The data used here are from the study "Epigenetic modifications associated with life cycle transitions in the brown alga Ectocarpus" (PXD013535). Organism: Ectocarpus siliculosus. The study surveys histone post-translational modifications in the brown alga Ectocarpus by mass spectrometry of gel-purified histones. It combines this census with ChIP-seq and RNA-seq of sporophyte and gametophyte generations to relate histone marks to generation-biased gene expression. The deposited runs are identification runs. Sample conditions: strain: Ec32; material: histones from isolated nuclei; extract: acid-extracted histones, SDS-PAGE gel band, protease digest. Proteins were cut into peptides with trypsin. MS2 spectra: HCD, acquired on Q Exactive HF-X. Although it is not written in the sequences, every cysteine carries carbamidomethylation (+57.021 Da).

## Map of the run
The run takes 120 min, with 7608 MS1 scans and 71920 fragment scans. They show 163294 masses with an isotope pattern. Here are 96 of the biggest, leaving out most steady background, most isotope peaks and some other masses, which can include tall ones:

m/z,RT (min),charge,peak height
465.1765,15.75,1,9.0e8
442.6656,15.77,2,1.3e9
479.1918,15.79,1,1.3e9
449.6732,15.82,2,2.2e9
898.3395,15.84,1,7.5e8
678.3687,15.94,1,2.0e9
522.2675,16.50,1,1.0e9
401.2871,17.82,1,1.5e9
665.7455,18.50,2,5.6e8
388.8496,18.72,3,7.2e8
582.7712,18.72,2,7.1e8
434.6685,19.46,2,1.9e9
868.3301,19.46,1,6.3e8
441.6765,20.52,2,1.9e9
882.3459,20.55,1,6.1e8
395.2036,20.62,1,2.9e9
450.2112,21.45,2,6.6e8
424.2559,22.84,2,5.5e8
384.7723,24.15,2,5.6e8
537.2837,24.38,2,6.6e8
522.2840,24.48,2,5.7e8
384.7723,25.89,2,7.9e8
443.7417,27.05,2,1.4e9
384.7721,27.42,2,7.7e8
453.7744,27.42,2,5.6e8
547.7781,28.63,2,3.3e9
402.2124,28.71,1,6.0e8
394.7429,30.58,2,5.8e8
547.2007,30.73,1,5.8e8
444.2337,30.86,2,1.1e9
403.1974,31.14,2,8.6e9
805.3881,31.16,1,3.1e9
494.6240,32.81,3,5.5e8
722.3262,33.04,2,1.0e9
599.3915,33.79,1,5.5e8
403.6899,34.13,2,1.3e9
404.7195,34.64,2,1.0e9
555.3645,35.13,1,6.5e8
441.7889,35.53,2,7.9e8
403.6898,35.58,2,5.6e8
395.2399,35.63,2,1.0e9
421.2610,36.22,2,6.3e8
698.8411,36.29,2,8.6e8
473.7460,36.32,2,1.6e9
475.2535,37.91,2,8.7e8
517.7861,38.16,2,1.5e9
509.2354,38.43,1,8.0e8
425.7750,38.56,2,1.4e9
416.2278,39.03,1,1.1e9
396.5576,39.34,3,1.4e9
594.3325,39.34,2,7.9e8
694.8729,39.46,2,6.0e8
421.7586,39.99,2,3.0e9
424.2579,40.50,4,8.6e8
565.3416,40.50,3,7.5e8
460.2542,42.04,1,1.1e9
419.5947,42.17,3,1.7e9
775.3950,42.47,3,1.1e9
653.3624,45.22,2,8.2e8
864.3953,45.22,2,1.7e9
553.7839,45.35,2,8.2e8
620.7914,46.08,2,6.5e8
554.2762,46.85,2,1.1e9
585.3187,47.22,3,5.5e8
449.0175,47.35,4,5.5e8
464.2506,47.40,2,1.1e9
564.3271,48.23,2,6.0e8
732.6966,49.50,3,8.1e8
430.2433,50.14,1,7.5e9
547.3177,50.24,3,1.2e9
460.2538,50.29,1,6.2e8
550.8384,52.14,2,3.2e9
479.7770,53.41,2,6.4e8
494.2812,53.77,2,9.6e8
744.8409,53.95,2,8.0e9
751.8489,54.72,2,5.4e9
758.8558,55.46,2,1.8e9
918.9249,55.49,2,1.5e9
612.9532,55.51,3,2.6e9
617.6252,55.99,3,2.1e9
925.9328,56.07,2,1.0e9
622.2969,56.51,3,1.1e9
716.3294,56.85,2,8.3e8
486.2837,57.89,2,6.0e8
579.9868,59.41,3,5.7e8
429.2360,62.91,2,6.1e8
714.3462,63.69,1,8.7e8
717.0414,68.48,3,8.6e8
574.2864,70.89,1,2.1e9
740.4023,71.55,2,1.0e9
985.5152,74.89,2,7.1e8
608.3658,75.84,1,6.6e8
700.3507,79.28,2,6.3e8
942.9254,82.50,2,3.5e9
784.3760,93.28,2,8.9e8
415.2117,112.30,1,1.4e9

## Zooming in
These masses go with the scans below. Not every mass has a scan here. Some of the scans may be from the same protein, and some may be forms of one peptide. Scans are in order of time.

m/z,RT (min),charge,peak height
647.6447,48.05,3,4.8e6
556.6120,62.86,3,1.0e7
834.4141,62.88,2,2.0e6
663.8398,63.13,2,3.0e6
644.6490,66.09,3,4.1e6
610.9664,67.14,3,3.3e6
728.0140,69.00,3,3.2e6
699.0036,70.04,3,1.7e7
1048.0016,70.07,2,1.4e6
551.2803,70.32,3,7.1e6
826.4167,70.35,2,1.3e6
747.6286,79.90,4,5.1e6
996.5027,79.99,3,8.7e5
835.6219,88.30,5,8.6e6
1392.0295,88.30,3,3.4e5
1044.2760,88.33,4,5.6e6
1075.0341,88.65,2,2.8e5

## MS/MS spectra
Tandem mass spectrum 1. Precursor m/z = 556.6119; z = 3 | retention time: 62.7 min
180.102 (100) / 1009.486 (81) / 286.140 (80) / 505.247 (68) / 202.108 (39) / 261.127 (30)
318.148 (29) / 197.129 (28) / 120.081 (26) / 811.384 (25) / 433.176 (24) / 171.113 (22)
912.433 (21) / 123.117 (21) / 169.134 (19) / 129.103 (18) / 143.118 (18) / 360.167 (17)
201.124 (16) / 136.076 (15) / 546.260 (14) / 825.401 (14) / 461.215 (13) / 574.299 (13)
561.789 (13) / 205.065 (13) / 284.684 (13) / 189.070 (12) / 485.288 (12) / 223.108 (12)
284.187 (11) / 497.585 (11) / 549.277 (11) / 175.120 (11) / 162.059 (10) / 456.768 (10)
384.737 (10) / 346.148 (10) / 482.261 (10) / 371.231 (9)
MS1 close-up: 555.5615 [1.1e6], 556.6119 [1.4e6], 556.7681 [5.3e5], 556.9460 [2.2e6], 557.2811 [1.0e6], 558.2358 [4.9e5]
Candidates:
- IM(ox)GLDLPSGGHLTHGF - almost certain, 99%
Source protein: Serine hydroxymethyltransferase (SHMT2, D8LFD6)
Fragment ions:
180.102 (100) [n/a] / 1009.486 (81) [y10] / 286.140 (80) [internal GLD] / 505.247 (68) [y10²⁺] / 202.108 (39) [n/a] / 261.127 (30) [b2]
318.148 (29) [b3] / 197.129 (28) [b2-CH4SO] / 120.081 (26) [imm. F] / 811.384 (25) [n/a] / 433.176 (24) [internal M(ox)GLD] / 171.113 (22) [n/a]
912.433 (21) [y9] / 123.117 (21) [n/a] / 169.134 (19) [n/a] / 129.103 (18) [n/a] / 143.118 (18) [n/a] / 360.167 (17) [y3]
201.124 (16) [n/a] / 136.076 (15) [n/a] / 546.260 (14) [b5] / 825.401 (14) [y8] / 461.215 (13) [y4] / 574.299 (13) [y5]
561.789 (13) [y11²⁺] / 205.065 (13) [n/a] / 284.684 (13) [n/a] / 189.070 (12) [n/a] / 485.288 (12) [n/a] / 223.108 (12) [y2]
284.187 (11) [n/a] / 497.585 (11) [n/a] / 549.277 (11) [internal PSGGHL] / 175.120 (11) [n/a] / 162.059 (10) [n/a] / 456.768 (10) [n/a]
384.737 (10) [n/a] / 346.148 (10) [n/a] / 482.261 (10) [b5-CH4SO] / 371.231 (9) [n/a]

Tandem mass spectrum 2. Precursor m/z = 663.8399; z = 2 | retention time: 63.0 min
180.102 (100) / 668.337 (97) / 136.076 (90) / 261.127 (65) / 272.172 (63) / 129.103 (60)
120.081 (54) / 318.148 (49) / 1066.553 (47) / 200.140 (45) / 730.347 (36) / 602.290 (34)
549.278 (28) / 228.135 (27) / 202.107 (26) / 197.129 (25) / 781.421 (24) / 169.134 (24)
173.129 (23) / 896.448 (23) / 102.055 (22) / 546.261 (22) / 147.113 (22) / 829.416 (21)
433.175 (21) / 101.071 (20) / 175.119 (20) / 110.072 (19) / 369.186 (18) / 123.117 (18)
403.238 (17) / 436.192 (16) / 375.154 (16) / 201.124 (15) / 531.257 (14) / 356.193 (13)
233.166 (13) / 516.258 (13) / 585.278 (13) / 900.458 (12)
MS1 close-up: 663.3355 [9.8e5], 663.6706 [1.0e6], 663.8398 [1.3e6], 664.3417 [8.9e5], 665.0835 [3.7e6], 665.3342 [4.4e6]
Against scan 1, this peptide measures about 341.15 Da lighter. The peaks in common include that scan's b2, b3 and b5. Moved by the same mass: scan 1's y10 to 668.337 (y7 here).
Candidates:
- IM(ox)GLDLPSGGHLT - almost certain, 99%
Source protein: Serine hydroxymethyltransferase (SHMT2, D8LFD6)
Fragment ions:
180.102 (100) [n/a] / 668.337 (97) [y7] / 136.076 (90) [n/a] / 261.127 (65) [b2] / 272.172 (63) [n/a] / 129.103 (60) [n/a]
120.081 (54) [n/a] / 318.148 (49) [b3] / 1066.553 (47) [y11] / 200.140 (45) [n/a] / 730.347 (36) [n/a] / 602.290 (34) [n/a]
549.278 (28) [internal PSGGHL] / 228.135 (27) [n/a] / 202.107 (26) [n/a] / 197.129 (25) [b2-CH4SO] / 781.421 (24) [y8] / 169.134 (24) [n/a]
173.129 (23) [n/a] / 896.448 (23) [y9] / 102.055 (22) [y1-H2O] / 546.261 (22) [b5] / 147.113 (22) [n/a] / 829.416 (21) [n/a]
433.175 (21) [internal M(ox)GLD] / 101.071 (20) [n/a] / 175.119 (20) [n/a] / 110.072 (19) [imm. H] / 369.186 (18) [n/a] / 123.117 (18) [n/a]
403.238 (17) [n/a] / 436.192 (16) [internal PSGGH] / 375.154 (16) [n/a] / 201.124 (15) [n/a] / 531.257 (14) [n/a] / 356.193 (13) [n/a]
233.166 (13) [n/a] / 516.258 (13) [n/a] / 585.278 (13) [n/a] / 900.458 (12) [b9]

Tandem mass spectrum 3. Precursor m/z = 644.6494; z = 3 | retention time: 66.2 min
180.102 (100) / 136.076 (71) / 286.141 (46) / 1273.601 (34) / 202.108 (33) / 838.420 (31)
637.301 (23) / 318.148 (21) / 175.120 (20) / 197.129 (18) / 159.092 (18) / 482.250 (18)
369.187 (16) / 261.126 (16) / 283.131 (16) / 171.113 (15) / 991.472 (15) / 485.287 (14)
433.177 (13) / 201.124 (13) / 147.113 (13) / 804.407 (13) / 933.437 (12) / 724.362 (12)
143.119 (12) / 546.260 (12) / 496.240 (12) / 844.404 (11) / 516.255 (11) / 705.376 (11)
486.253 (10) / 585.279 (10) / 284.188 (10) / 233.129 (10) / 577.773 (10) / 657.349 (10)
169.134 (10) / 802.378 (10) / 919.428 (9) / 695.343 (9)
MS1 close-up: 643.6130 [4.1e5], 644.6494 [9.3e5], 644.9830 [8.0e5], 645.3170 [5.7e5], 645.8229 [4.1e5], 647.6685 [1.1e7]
Compared with scan 1, this peptide measures about 264.11 Da heavier. Shared peaks include that scan's b2, b3 and b5. Shifted by that mass, divided by the ion's charge: scan 1's y5 to 838.420 (y7 here), y10 to 1273.601 (y12 here), y10²⁺ to 637.301 (y12²⁺ here).
Candidates:
- IM(ox)GLDLPSGGHLTHGFYT - highly likely, 85%
Source protein: Serine hydroxymethyltransferase (SHMT2, D8LFD6)
Fragment ions:
180.102 (100) [n/a] / 136.076 (71) [imm. Y] / 286.141 (46) [internal GLD] / 1273.601 (34) [y12] / 202.108 (33) [n/a] / 838.420 (31) [y7]
637.301 (23) [y12²⁺] / 318.148 (21) [b3] / 175.120 (20) [n/a] / 197.129 (18) [b2-CH4SO] / 159.092 (18) [n/a] / 482.250 (18) [n/a]
369.187 (16) [n/a] / 261.126 (16) [b2] / 283.131 (16) [y2] / 171.113 (15) [n/a] / 991.472 (15) [n/a] / 485.287 (14) [n/a]
433.177 (13) [internal M(ox)GLD] / 201.124 (13) [n/a] / 147.113 (13) [n/a] / 804.407 (13) [n/a] / 933.437 (12) [n/a] / 724.362 (12) [n/a]
143.119 (12) [n/a] / 546.260 (12) [b5] / 496.240 (12) [n/a] / 844.404 (11) [n/a] / 516.255 (11) [n/a] / 705.376 (11) [n/a]
486.253 (10) [n/a] / 585.279 (10) [n/a] / 284.188 (10) [n/a] / 233.129 (10) [a2] / 577.773 (10) [n/a] / 657.349 (10) [n/a]
169.134 (10) [n/a] / 802.378 (10) [n/a] / 919.428 (9) [n/a] / 695.343 (9) [n/a]

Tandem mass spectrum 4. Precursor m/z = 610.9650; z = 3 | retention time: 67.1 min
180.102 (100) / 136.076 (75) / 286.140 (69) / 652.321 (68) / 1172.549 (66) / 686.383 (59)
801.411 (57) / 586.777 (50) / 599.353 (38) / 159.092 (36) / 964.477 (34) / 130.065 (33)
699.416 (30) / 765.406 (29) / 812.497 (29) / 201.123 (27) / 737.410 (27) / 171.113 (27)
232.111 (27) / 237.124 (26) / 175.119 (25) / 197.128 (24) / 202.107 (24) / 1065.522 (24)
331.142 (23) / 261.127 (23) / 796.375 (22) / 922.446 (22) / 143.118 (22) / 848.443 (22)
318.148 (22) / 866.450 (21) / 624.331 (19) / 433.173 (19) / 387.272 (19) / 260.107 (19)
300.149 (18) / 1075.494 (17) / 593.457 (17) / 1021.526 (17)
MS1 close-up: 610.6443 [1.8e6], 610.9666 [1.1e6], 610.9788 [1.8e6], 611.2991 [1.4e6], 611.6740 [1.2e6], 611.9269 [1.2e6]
Against scan 3, the neutral mass is about 101.05 Da lighter. Recurring here: that scan's b2 and b3. Shifted by that mass, divided by the ion's charge: that scan's y12 to 1172.549 (y11 here), y12²⁺ to 586.777 (y11²⁺ here).
Candidates:
- IM(ox)GLDLPSGGHLTHGFY - more likely than not, 70%
Source protein: Serine hydroxymethyltransferase (SHMT2, D8LFD6), if the peptide is right
Fragment ions:
180.102 (100) [n/a] / 136.076 (75) [imm. Y] / 286.140 (69) [n/a] / 652.321 (68) [n/a] / 1172.549 (66) [y11] / 686.383 (59) [n/a]
801.411 (57) [n/a] / 586.777 (50) [y11²⁺] / 599.353 (38) [n/a] / 159.092 (36) [n/a] / 964.477 (34) [n/a] / 130.065 (33) [n/a]
699.416 (30) [n/a] / 765.406 (29) [n/a] / 812.497 (29) [n/a] / 201.123 (27) [n/a] / 737.410 (27) [n/a] / 171.113 (27) [n/a]
232.111 (27) [n/a] / 237.124 (26) [n/a] / 175.119 (25) [n/a] / 197.128 (24) [b2-CH4SO] / 202.107 (24) [n/a] / 1065.522 (24) [n/a]
331.142 (23) [n/a] / 261.127 (23) [b2] / 796.375 (22) [n/a] / 922.446 (22) [n/a] / 143.118 (22) [n/a] / 848.443 (22) [n/a]
318.148 (22) [b3] / 866.450 (21) [n/a] / 624.331 (19) [n/a] / 433.173 (19) [n/a] / 387.272 (19) [n/a] / 260.107 (19) [n/a]
300.149 (18) [n/a] / 1075.494 (17) [y10] / 593.457 (17) [n/a] / 1021.526 (17) [n/a]

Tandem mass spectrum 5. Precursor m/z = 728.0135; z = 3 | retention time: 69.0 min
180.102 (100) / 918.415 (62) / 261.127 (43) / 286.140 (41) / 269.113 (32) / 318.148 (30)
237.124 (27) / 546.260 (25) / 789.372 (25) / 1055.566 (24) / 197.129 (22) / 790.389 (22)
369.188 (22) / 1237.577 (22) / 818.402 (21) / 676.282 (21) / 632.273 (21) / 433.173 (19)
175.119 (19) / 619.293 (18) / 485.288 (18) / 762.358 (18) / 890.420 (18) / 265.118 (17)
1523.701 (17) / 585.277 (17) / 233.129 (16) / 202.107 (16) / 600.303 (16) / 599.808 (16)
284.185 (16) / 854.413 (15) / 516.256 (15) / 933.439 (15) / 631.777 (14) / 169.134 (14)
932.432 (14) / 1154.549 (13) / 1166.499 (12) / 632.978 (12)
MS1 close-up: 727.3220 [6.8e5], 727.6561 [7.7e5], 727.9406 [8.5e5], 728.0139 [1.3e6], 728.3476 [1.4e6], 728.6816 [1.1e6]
Relative to scan 3, this peptide measures about 250.09 Da heavier. The peaks in common include scan 3's b2, b3 and b5. Shifted by that mass, divided by the ion's charge: scan 3's y12 to 1523.701 (y14 here), y12²⁺ to 762.358 (y14²⁺ here).
Candidates:
- IM(ox)GLDLPSGGHLTHGFYTYS - more likely than not, 75%
Source protein: Serine hydroxymethyltransferase (SHMT2, D8LFD6), if the peptide is right
Fragment ions:
180.102 (100) [n/a] / 918.415 (62) [n/a] / 261.127 (43) [b2] / 286.140 (41) [n/a] / 269.113 (32) [y2] / 318.148 (30) [b3]
237.124 (27) [n/a] / 546.260 (25) [b5] / 789.372 (25) [n/a] / 1055.566 (24) [n/a] / 197.129 (22) [b2-CH4SO] / 790.389 (22) [n/a]
369.188 (22) [n/a] / 1237.577 (22) [n/a] / 818.402 (21) [n/a] / 676.282 (21) [n/a] / 632.273 (21) [n/a] / 433.173 (19) [n/a]
175.119 (19) [n/a] / 619.293 (18) [n/a] / 485.288 (18) [n/a] / 762.358 (18) [y14²⁺] / 890.420 (18) [n/a] / 265.118 (17) [n/a]
1523.701 (17) [y14] / 585.277 (17) [n/a] / 233.129 (16) [a2] / 202.107 (16) [n/a] / 600.303 (16) [n/a] / 599.808 (16) [n/a]
284.185 (16) [n/a] / 854.413 (15) [n/a] / 516.256 (15) [n/a] / 933.439 (15) [n/a] / 631.777 (14) [n/a] / 169.134 (14) [n/a]
932.432 (14) [n/a] / 1154.549 (13) [n/a] / 1166.499 (12) [n/a] / 632.978 (12) [n/a]

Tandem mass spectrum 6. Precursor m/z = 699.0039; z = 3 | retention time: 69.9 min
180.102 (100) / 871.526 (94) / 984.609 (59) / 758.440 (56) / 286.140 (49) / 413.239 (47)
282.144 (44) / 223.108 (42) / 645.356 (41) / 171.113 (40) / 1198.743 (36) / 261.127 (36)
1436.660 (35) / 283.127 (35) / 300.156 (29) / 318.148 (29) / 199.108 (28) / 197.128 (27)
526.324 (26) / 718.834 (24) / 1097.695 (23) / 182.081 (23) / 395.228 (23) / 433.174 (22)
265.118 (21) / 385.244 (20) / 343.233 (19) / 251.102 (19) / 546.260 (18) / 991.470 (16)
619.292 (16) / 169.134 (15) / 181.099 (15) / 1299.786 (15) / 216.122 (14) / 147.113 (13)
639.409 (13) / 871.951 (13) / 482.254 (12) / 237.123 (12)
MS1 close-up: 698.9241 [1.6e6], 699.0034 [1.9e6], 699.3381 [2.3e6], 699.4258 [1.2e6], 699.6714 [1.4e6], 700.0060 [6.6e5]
Relative to scan 3, this peptide measures about 163.06 Da heavier. Recurring here: scan 3's b2, b3 and b5. Shifted by that mass, divided by the ion's charge: scan 3's y12 to 1436.660 (y13 here), y12²⁺ to 718.834 (y13²⁺ here).
Candidates:
- IM(ox)GLDLPSGGHLTHGFYTY - highly likely, 90%
Source protein: Serine hydroxymethyltransferase (SHMT2, D8LFD6)
Fragment ions:
180.102 (100) [n/a] / 871.526 (94) [n/a] / 984.609 (59) [n/a] / 758.440 (56) [n/a] / 286.140 (49) [n/a] / 413.239 (47) [n/a]
282.144 (44) [n/a] / 223.108 (42) [n/a] / 645.356 (41) [n/a] / 171.113 (40) [n/a] / 1198.743 (36) [n/a] / 261.127 (36) [b2]
1436.660 (35) [y13] / 283.127 (35) [y2] / 300.156 (29) [n/a] / 318.148 (29) [b3] / 199.108 (28) [n/a] / 197.128 (27) [b2-CH4SO]
526.324 (26) [n/a] / 718.834 (24) [y13²⁺] / 1097.695 (23) [n/a] / 182.081 (23) [y1] / 395.228 (23) [n/a] / 433.174 (22) [n/a]
265.118 (21) [y2-H2O] / 385.244 (20) [n/a] / 343.233 (19) [n/a] / 251.102 (19) [n/a] / 546.260 (18) [b5] / 991.470 (16) [n/a]
619.292 (16) [n/a] / 169.134 (15) [n/a] / 181.099 (15) [n/a] / 1299.786 (15) [n/a] / 216.122 (14) [n/a] / 147.113 (13) [n/a]
639.409 (13) [n/a] / 871.951 (13) [n/a] / 482.254 (12) [n/a] / 237.123 (12) [n/a]

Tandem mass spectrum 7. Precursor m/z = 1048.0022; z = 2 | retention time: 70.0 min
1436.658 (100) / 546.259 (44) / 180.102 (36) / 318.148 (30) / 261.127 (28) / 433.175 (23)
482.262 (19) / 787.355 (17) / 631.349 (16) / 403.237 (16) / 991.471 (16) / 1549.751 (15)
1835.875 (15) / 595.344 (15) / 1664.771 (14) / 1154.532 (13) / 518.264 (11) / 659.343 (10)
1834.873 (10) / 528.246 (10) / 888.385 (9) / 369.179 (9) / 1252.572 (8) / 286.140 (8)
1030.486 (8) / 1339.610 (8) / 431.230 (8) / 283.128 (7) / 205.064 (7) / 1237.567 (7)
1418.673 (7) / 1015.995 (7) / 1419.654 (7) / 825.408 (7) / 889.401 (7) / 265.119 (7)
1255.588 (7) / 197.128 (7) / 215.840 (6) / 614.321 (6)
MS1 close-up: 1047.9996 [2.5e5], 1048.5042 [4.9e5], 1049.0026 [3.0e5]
The same neutral mass as scan 6, in a different charge state and at about the same time. Shared peaks include that scan's b2, b3, b5, y2 and y13.
Candidates:
- IM(ox)GLDLPSGGHLTHGFYTY - almost certain, 99%
Source protein: Serine hydroxymethyltransferase (SHMT2, D8LFD6)
Fragment ions:
1436.658 (100) [y13] / 546.259 (44) [b5] / 180.102 (36) [n/a] / 318.148 (30) [b3] / 261.127 (28) [b2] / 433.175 (23) [internal M(ox)GLD]
482.262 (19) [b5-CH4SO] / 787.355 (17) [n/a] / 631.349 (16) [a6] / 403.237 (16) [a4] / 991.471 (16) [n/a] / 1549.751 (15) [y14]
1835.875 (15) [y17 isotope] / 595.344 (15) [b6-CH4SO] / 1664.771 (14) [y15] / 1154.532 (13) [n/a] / 518.264 (11) [a5] / 659.343 (10) [b6]
1834.873 (10) [y17] / 528.246 (10) [b5-H2O] / 888.385 (9) [y7] / 369.179 (9) [n/a] / 1252.572 (8) [y11] / 286.140 (8) [internal GLD]
1030.486 (8) [n/a] / 1339.610 (8) [y12] / 431.230 (8) [b4] / 283.128 (7) [y2] / 205.064 (7) [internal M(ox)G] / 1237.567 (7) [n/a]
1418.673 (7) [n/a] / 1015.995 (7) [p-CH4SO²⁺] / 1419.654 (7) [n/a] / 825.408 (7) [b16²⁺] / 889.401 (7) [n/a] / 265.119 (7) [y2-H2O]
1255.588 (7) [n/a] / 197.128 (7) [b2-CH4SO] / 215.840 (6) [n/a] / 614.321 (6) [n/a]

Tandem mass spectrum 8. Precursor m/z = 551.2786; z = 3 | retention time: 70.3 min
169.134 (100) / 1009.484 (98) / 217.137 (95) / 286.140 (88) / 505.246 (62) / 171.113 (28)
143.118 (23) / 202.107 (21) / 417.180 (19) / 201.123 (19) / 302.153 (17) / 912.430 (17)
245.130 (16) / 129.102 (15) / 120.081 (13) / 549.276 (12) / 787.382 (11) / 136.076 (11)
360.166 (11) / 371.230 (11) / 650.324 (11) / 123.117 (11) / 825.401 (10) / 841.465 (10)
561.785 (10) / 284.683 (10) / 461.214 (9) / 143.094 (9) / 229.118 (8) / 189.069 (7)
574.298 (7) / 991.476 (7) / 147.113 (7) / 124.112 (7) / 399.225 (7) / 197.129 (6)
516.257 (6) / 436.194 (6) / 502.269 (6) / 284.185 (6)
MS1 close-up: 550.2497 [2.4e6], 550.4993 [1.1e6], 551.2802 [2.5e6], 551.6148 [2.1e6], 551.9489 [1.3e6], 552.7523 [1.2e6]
Compared with scan 1, the neutral mass is about 16.00 Da lighter. Recurring here: that scan's y3, y4, y5, y8, y9, y10, y10²⁺ and y11²⁺. Moved by the same mass: that scan's b2 to 245.130, b3 to 302.153.
Candidates:
- IMGLDLPSGGHLTHGF - almost certain, 99%
Source protein: Serine hydroxymethyltransferase (SHMT2, D8LFD6)
Fragment ions:
169.134 (100) [n/a] / 1009.484 (98) [y10] / 217.137 (95) [a2] / 286.140 (88) [internal GLD] / 505.246 (62) [y10²⁺] / 171.113 (28) [internal GL]
143.118 (23) [internal GL-CO] / 202.107 (21) [n/a] / 417.180 (19) [internal MGLD] / 201.123 (19) [internal LD-CO] / 302.153 (17) [b3] / 912.430 (17) [y9]
245.130 (16) [b2] / 129.102 (15) [n/a] / 120.081 (13) [imm. F] / 549.276 (12) [internal PSGGHL] / 787.382 (11) [n/a] / 136.076 (11) [n/a]
360.166 (11) [y3] / 371.230 (11) [n/a] / 650.324 (11) [n/a] / 123.117 (11) [n/a] / 825.401 (10) [y8] / 841.465 (10) [n/a]
561.785 (10) [y11²⁺] / 284.683 (10) [n/a] / 461.214 (9) [y4] / 143.094 (9) [n/a] / 229.118 (8) [internal LD] / 189.069 (7) [internal MG]
574.298 (7) [y5] / 991.476 (7) [y10-H2O] / 147.113 (7) [n/a] / 124.112 (7) [n/a] / 399.225 (7) [internal GLDL] / 197.129 (6) [n/a]
516.257 (6) [n/a] / 436.194 (6) [internal PSGGH] / 502.269 (6) [n/a] / 284.185 (6) [n/a]

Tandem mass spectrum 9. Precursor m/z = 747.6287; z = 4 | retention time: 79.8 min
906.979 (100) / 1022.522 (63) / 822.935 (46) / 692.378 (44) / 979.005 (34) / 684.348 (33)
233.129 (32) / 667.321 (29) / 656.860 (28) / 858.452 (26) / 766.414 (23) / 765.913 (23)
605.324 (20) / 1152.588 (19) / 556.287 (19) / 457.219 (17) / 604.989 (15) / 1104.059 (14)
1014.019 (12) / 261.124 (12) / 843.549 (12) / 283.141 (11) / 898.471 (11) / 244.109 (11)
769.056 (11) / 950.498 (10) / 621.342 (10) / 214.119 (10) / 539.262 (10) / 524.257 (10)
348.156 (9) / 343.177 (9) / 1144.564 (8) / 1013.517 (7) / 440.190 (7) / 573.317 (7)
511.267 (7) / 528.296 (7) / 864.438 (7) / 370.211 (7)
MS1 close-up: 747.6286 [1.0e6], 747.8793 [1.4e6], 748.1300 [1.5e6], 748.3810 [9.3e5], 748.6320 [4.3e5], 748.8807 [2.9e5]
Candidates:
- WGVNVQPYSGSPANFAAYTALLRPHDR - almost certain, 99%
Source protein: Serine hydroxymethyltransferase (SHMT2, D8LFD6)
Fragment ions:
906.979 (100) [y16²⁺] / 1022.522 (63) [y19²⁺] / 822.935 (46) [y14²⁺] / 692.378 (44) [y12²⁺] / 979.005 (34) [y18²⁺] / 684.348 (33) [b6]
233.129 (32) [internal PY-CO] / 667.321 (29) [b6-NH3] / 656.860 (28) [y11²⁺] / 858.452 (26) [y15²⁺] / 766.414 (23) [y13²⁺ isotope] / 765.913 (23) [y13²⁺]
605.324 (20) [y16³⁺ isotope] / 1152.588 (19) [y21²⁺] / 556.287 (19) [b5] / 457.219 (17) [b4] / 604.989 (15) [y16³⁺] / 1104.059 (14) [y20²⁺]
1014.019 (12) [y19-H2O²⁺ isotope] / 261.124 (12) [internal PY] / 843.549 (12) [n/a] / 283.141 (11) [internal PAN] / 898.471 (11) [y16-NH3²⁺] / 244.109 (11) [b2]
769.056 (11) [n/a] / 950.498 (10) [y17²⁺] / 621.342 (10) [y10²⁺] / 214.119 (10) [internal VN] / 539.262 (10) [b5-NH3] / 524.257 (10) [y4]
348.156 (9) [internal PYS] / 343.177 (9) [b3] / 1144.564 (8) [n/a] / 1013.517 (7) [y19-H2O²⁺] / 440.190 (7) [b4-NH3] / 573.317 (7) [n/a]
511.267 (7) [n/a] / 528.296 (7) [a5] / 864.438 (7) [n/a] / 370.211 (7) [internal GVNV]

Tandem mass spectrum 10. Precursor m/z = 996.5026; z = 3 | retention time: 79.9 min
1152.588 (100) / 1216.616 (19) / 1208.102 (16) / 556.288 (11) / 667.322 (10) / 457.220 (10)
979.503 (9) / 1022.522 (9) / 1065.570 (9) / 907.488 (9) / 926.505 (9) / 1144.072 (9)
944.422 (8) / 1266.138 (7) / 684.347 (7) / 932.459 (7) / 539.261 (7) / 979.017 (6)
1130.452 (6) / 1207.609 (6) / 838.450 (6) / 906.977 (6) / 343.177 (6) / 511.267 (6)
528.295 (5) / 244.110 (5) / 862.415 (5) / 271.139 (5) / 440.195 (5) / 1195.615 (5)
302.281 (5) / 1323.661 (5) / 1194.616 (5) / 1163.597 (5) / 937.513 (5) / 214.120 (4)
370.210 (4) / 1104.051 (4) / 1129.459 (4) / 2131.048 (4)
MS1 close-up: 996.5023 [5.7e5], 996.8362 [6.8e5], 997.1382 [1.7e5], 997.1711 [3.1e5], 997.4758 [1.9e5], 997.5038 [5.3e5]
The same neutral mass as scan 9, in a different charge state and at about the same time. The peaks in common include scan 9's b4, b5, b6, y16²⁺, y18²⁺, y19²⁺, y20²⁺ and y21²⁺.
Candidates:
- WGVNVQPYSGSPANFAAYTALLRPHDR - highly likely, 90%
Source protein: Serine hydroxymethyltransferase (SHMT2, D8LFD6)
Fragment ions:
1152.588 (100) [y21²⁺] / 1216.616 (19) [y22²⁺] / 1208.102 (16) [y22-NH3²⁺] / 556.288 (11) [b5] / 667.322 (10) [b6-NH3] / 457.220 (10) [b4]
979.503 (9) [n/a] / 1022.522 (9) [y19²⁺] / 1065.570 (9) [n/a] / 907.488 (9) [n/a] / 926.505 (9) [n/a] / 1144.072 (9) [y21-NH3²⁺]
944.422 (8) [n/a] / 1266.138 (7) [y23²⁺] / 684.347 (7) [b6] / 932.459 (7) [n/a] / 539.261 (7) [b5-NH3] / 979.017 (6) [y18²⁺]
1130.452 (6) [n/a] / 1207.609 (6) [y22-H2O²⁺] / 838.450 (6) [n/a] / 906.977 (6) [y16²⁺] / 343.177 (6) [b3] / 511.267 (6) [n/a]
528.295 (5) [a5] / 244.110 (5) [b2] / 862.415 (5) [n/a] / 271.139 (5) [internal GVN] / 440.195 (5) [b4-NH3] / 1195.615 (5) [n/a]
302.281 (5) [n/a] / 1323.661 (5) [n/a] / 1194.616 (5) [n/a] / 1163.597 (5) [n/a] / 937.513 (5) [n/a] / 214.120 (4) [internal VN]
370.210 (4) [internal GVNV] / 1104.051 (4) [y20²⁺] / 1129.459 (4) [n/a] / 2131.048 (4) [n/a]

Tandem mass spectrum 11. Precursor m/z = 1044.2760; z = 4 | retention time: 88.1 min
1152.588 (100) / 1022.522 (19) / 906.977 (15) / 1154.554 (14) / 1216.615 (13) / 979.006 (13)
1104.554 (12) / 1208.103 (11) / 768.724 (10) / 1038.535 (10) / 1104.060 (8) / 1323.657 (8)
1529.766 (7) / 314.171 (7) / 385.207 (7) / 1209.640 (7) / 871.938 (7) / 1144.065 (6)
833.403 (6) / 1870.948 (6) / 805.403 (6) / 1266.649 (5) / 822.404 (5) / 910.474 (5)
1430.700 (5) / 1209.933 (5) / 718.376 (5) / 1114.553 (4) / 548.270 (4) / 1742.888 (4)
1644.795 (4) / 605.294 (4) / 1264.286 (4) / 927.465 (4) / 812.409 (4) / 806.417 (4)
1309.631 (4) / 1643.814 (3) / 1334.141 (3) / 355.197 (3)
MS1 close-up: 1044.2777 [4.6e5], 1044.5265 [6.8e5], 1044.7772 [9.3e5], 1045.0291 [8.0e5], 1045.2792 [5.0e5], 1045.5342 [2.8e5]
Relative to scan 10, the neutral mass is about 1186.59 Da heavier. The peaks in common include that scan's y16²⁺, y18²⁺, y19²⁺, y20²⁺, y21²⁺ and y22²⁺. Moved by the same mass: scan 10's b2 to 1430.700 (b13 here), b3 to 1529.766 (b14 here), b4 to 1643.814 (b15 here), b5 to 1742.888 (b16 here), b6 to 1870.948 (b17 here).
Candidates:
- ALEAYGLDPEKWGVNVQPYSGSPANFAAYTALLRPHDR - highly likely, 90%
Source protein: Serine hydroxymethyltransferase (SHMT2, D8LFD6)
Fragment ions:
1152.588 (100) [y21²⁺] / 1022.522 (19) [y19²⁺] / 906.977 (15) [y16²⁺] / 1154.554 (14) [n/a] / 1216.615 (13) [y22²⁺] / 979.006 (13) [y18²⁺]
1104.554 (12) [y20²⁺ isotope] / 1208.103 (11) [y22-NH3²⁺] / 768.724 (10) [y21³⁺] / 1038.535 (10) [n/a] / 1104.060 (8) [y20²⁺] / 1323.657 (8) [n/a]
1529.766 (7) [b14] / 314.171 (7) [b3] / 385.207 (7) [b4] / 1209.640 (7) [n/a] / 871.938 (7) [b16²⁺] / 1144.065 (6) [y21-NH3²⁺]
833.403 (6) [b8] / 1870.948 (6) [b17] / 805.403 (6) [n/a] / 1266.649 (5) [n/a] / 822.404 (5) [b15²⁺] / 910.474 (5) [n/a]
1430.700 (5) [b13] / 1209.933 (5) [n/a] / 718.376 (5) [b7] / 1114.553 (4) [y30³⁺] / 548.270 (4) [b5] / 1742.888 (4) [b16]
1644.795 (4) [n/a] / 605.294 (4) [b6] / 1264.286 (4) [n/a] / 927.465 (4) [b17-NH3²⁺] / 812.409 (4) [n/a] / 806.417 (4) [n/a]
1309.631 (4) [n/a] / 1643.814 (3) [b15] / 1334.141 (3) [n/a] / 355.197 (3) [internal PEK]

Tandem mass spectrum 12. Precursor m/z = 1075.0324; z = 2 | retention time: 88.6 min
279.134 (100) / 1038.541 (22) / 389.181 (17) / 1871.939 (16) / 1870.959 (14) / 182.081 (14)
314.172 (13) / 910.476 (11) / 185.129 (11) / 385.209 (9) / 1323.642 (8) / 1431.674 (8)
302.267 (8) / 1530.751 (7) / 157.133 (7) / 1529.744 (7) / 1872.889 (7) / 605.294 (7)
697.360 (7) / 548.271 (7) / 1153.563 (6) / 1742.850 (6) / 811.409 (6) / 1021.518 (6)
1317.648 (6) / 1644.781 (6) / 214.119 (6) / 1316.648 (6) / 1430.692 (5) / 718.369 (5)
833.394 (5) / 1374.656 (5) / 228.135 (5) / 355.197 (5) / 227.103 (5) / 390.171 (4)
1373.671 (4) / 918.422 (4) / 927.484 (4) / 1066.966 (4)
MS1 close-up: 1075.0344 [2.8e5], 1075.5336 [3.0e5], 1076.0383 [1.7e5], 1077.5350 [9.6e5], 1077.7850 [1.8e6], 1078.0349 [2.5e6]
Against scan 11, this peptide measures about 2025.02 Da lighter. The peaks in common include scan 11's b4, b5, b6, b7, b8, b13, b14 and b17.
Candidates:
- ALEAYGLDPEKWGVNVQPY - almost certain, 99%
Source protein: Serine hydroxymethyltransferase (SHMT2, D8LFD6)
Fragment ions:
279.134 (100) [y2] / 1038.541 (22) [n/a] / 389.181 (17) [y3-H2O] / 1871.939 (16) [n/a] / 1870.959 (14) [b17] / 182.081 (14) [y1]
314.172 (13) [b3] / 910.476 (11) [n/a] / 185.129 (11) [b2] / 385.209 (9) [b4] / 1323.642 (8) [n/a] / 1431.674 (8) [y12]
302.267 (8) [n/a] / 1530.751 (7) [b14 isotope] / 157.133 (7) [a2] / 1529.744 (7) [b14] / 1872.889 (7) [n/a] / 605.294 (7) [b6]
697.360 (7) [n/a] / 548.271 (7) [b5] / 1153.563 (6) [n/a] / 1742.850 (6) [b16] / 811.409 (6) [n/a] / 1021.518 (6) [n/a]
1317.648 (6) [y11 isotope] / 1644.781 (6) [n/a] / 214.119 (6) [internal VN] / 1316.648 (6) [y11] / 1430.692 (5) [b13] / 718.369 (5) [b7]
833.394 (5) [b8] / 1374.656 (5) [n/a] / 228.135 (5) [internal VQ] / 355.197 (5) [internal PEK] / 227.103 (5) [internal PE] / 390.171 (4) [y3-NH3]
1373.671 (4) [b12] / 918.422 (4) [n/a] / 927.484 (4) [n/a] / 1066.966 (4) [n/a]

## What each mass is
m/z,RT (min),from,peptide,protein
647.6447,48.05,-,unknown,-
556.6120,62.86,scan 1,IM(ox)GLDLPSGGHLTHGF,SHMT2
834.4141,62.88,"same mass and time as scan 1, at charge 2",IM(ox)GLDLPSGGHLTHGF,SHMT2
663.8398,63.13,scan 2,IM(ox)GLDLPSGGHLT,SHMT2
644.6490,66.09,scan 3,IM(ox)GLDLPSGGHLTHGFYT,SHMT2
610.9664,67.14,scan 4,IM(ox)GLDLPSGGHLTHGFY (uncertain),"SHMT2, if the peptide is right"
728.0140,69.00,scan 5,IM(ox)GLDLPSGGHLTHGFYTYS (uncertain),"SHMT2, if the peptide is right"
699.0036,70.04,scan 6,IM(ox)GLDLPSGGHLTHGFYTY,SHMT2
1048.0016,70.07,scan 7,IM(ox)GLDLPSGGHLTHGFYTY,SHMT2
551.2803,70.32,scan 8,IMGLDLPSGGHLTHGF,SHMT2
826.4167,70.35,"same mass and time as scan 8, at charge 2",IMGLDLPSGGHLTHGF,SHMT2
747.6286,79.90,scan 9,WGVNVQPYSGSPANFAAYTALLRPHDR,SHMT2
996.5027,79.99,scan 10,WGVNVQPYSGSPANFAAYTALLRPHDR,SHMT2
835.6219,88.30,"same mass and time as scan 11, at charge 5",ALEAYGLDPEKWGVNVQPYSGSPANFAAYTALLRPHDR,SHMT2
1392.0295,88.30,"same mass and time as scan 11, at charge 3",ALEAYGLDPEKWGVNVQPYSGSPANFAAYTALLRPHDR,SHMT2
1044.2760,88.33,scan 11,ALEAYGLDPEKWGVNVQPYSGSPANFAAYTALLRPHDR,SHMT2
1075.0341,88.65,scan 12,ALEAYGLDPEKWGVNVQPY,SHMT2

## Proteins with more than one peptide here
- Scans 1, 2, 3, 6, 7, 8, 9, 10, 11 and 12: 7 peptides of Serine hydroxymethyltransferase (SHMT2, D8LFD6). These scans cover residues 90-146 of its 471 residues. Scans 4 and 5 may belong here too.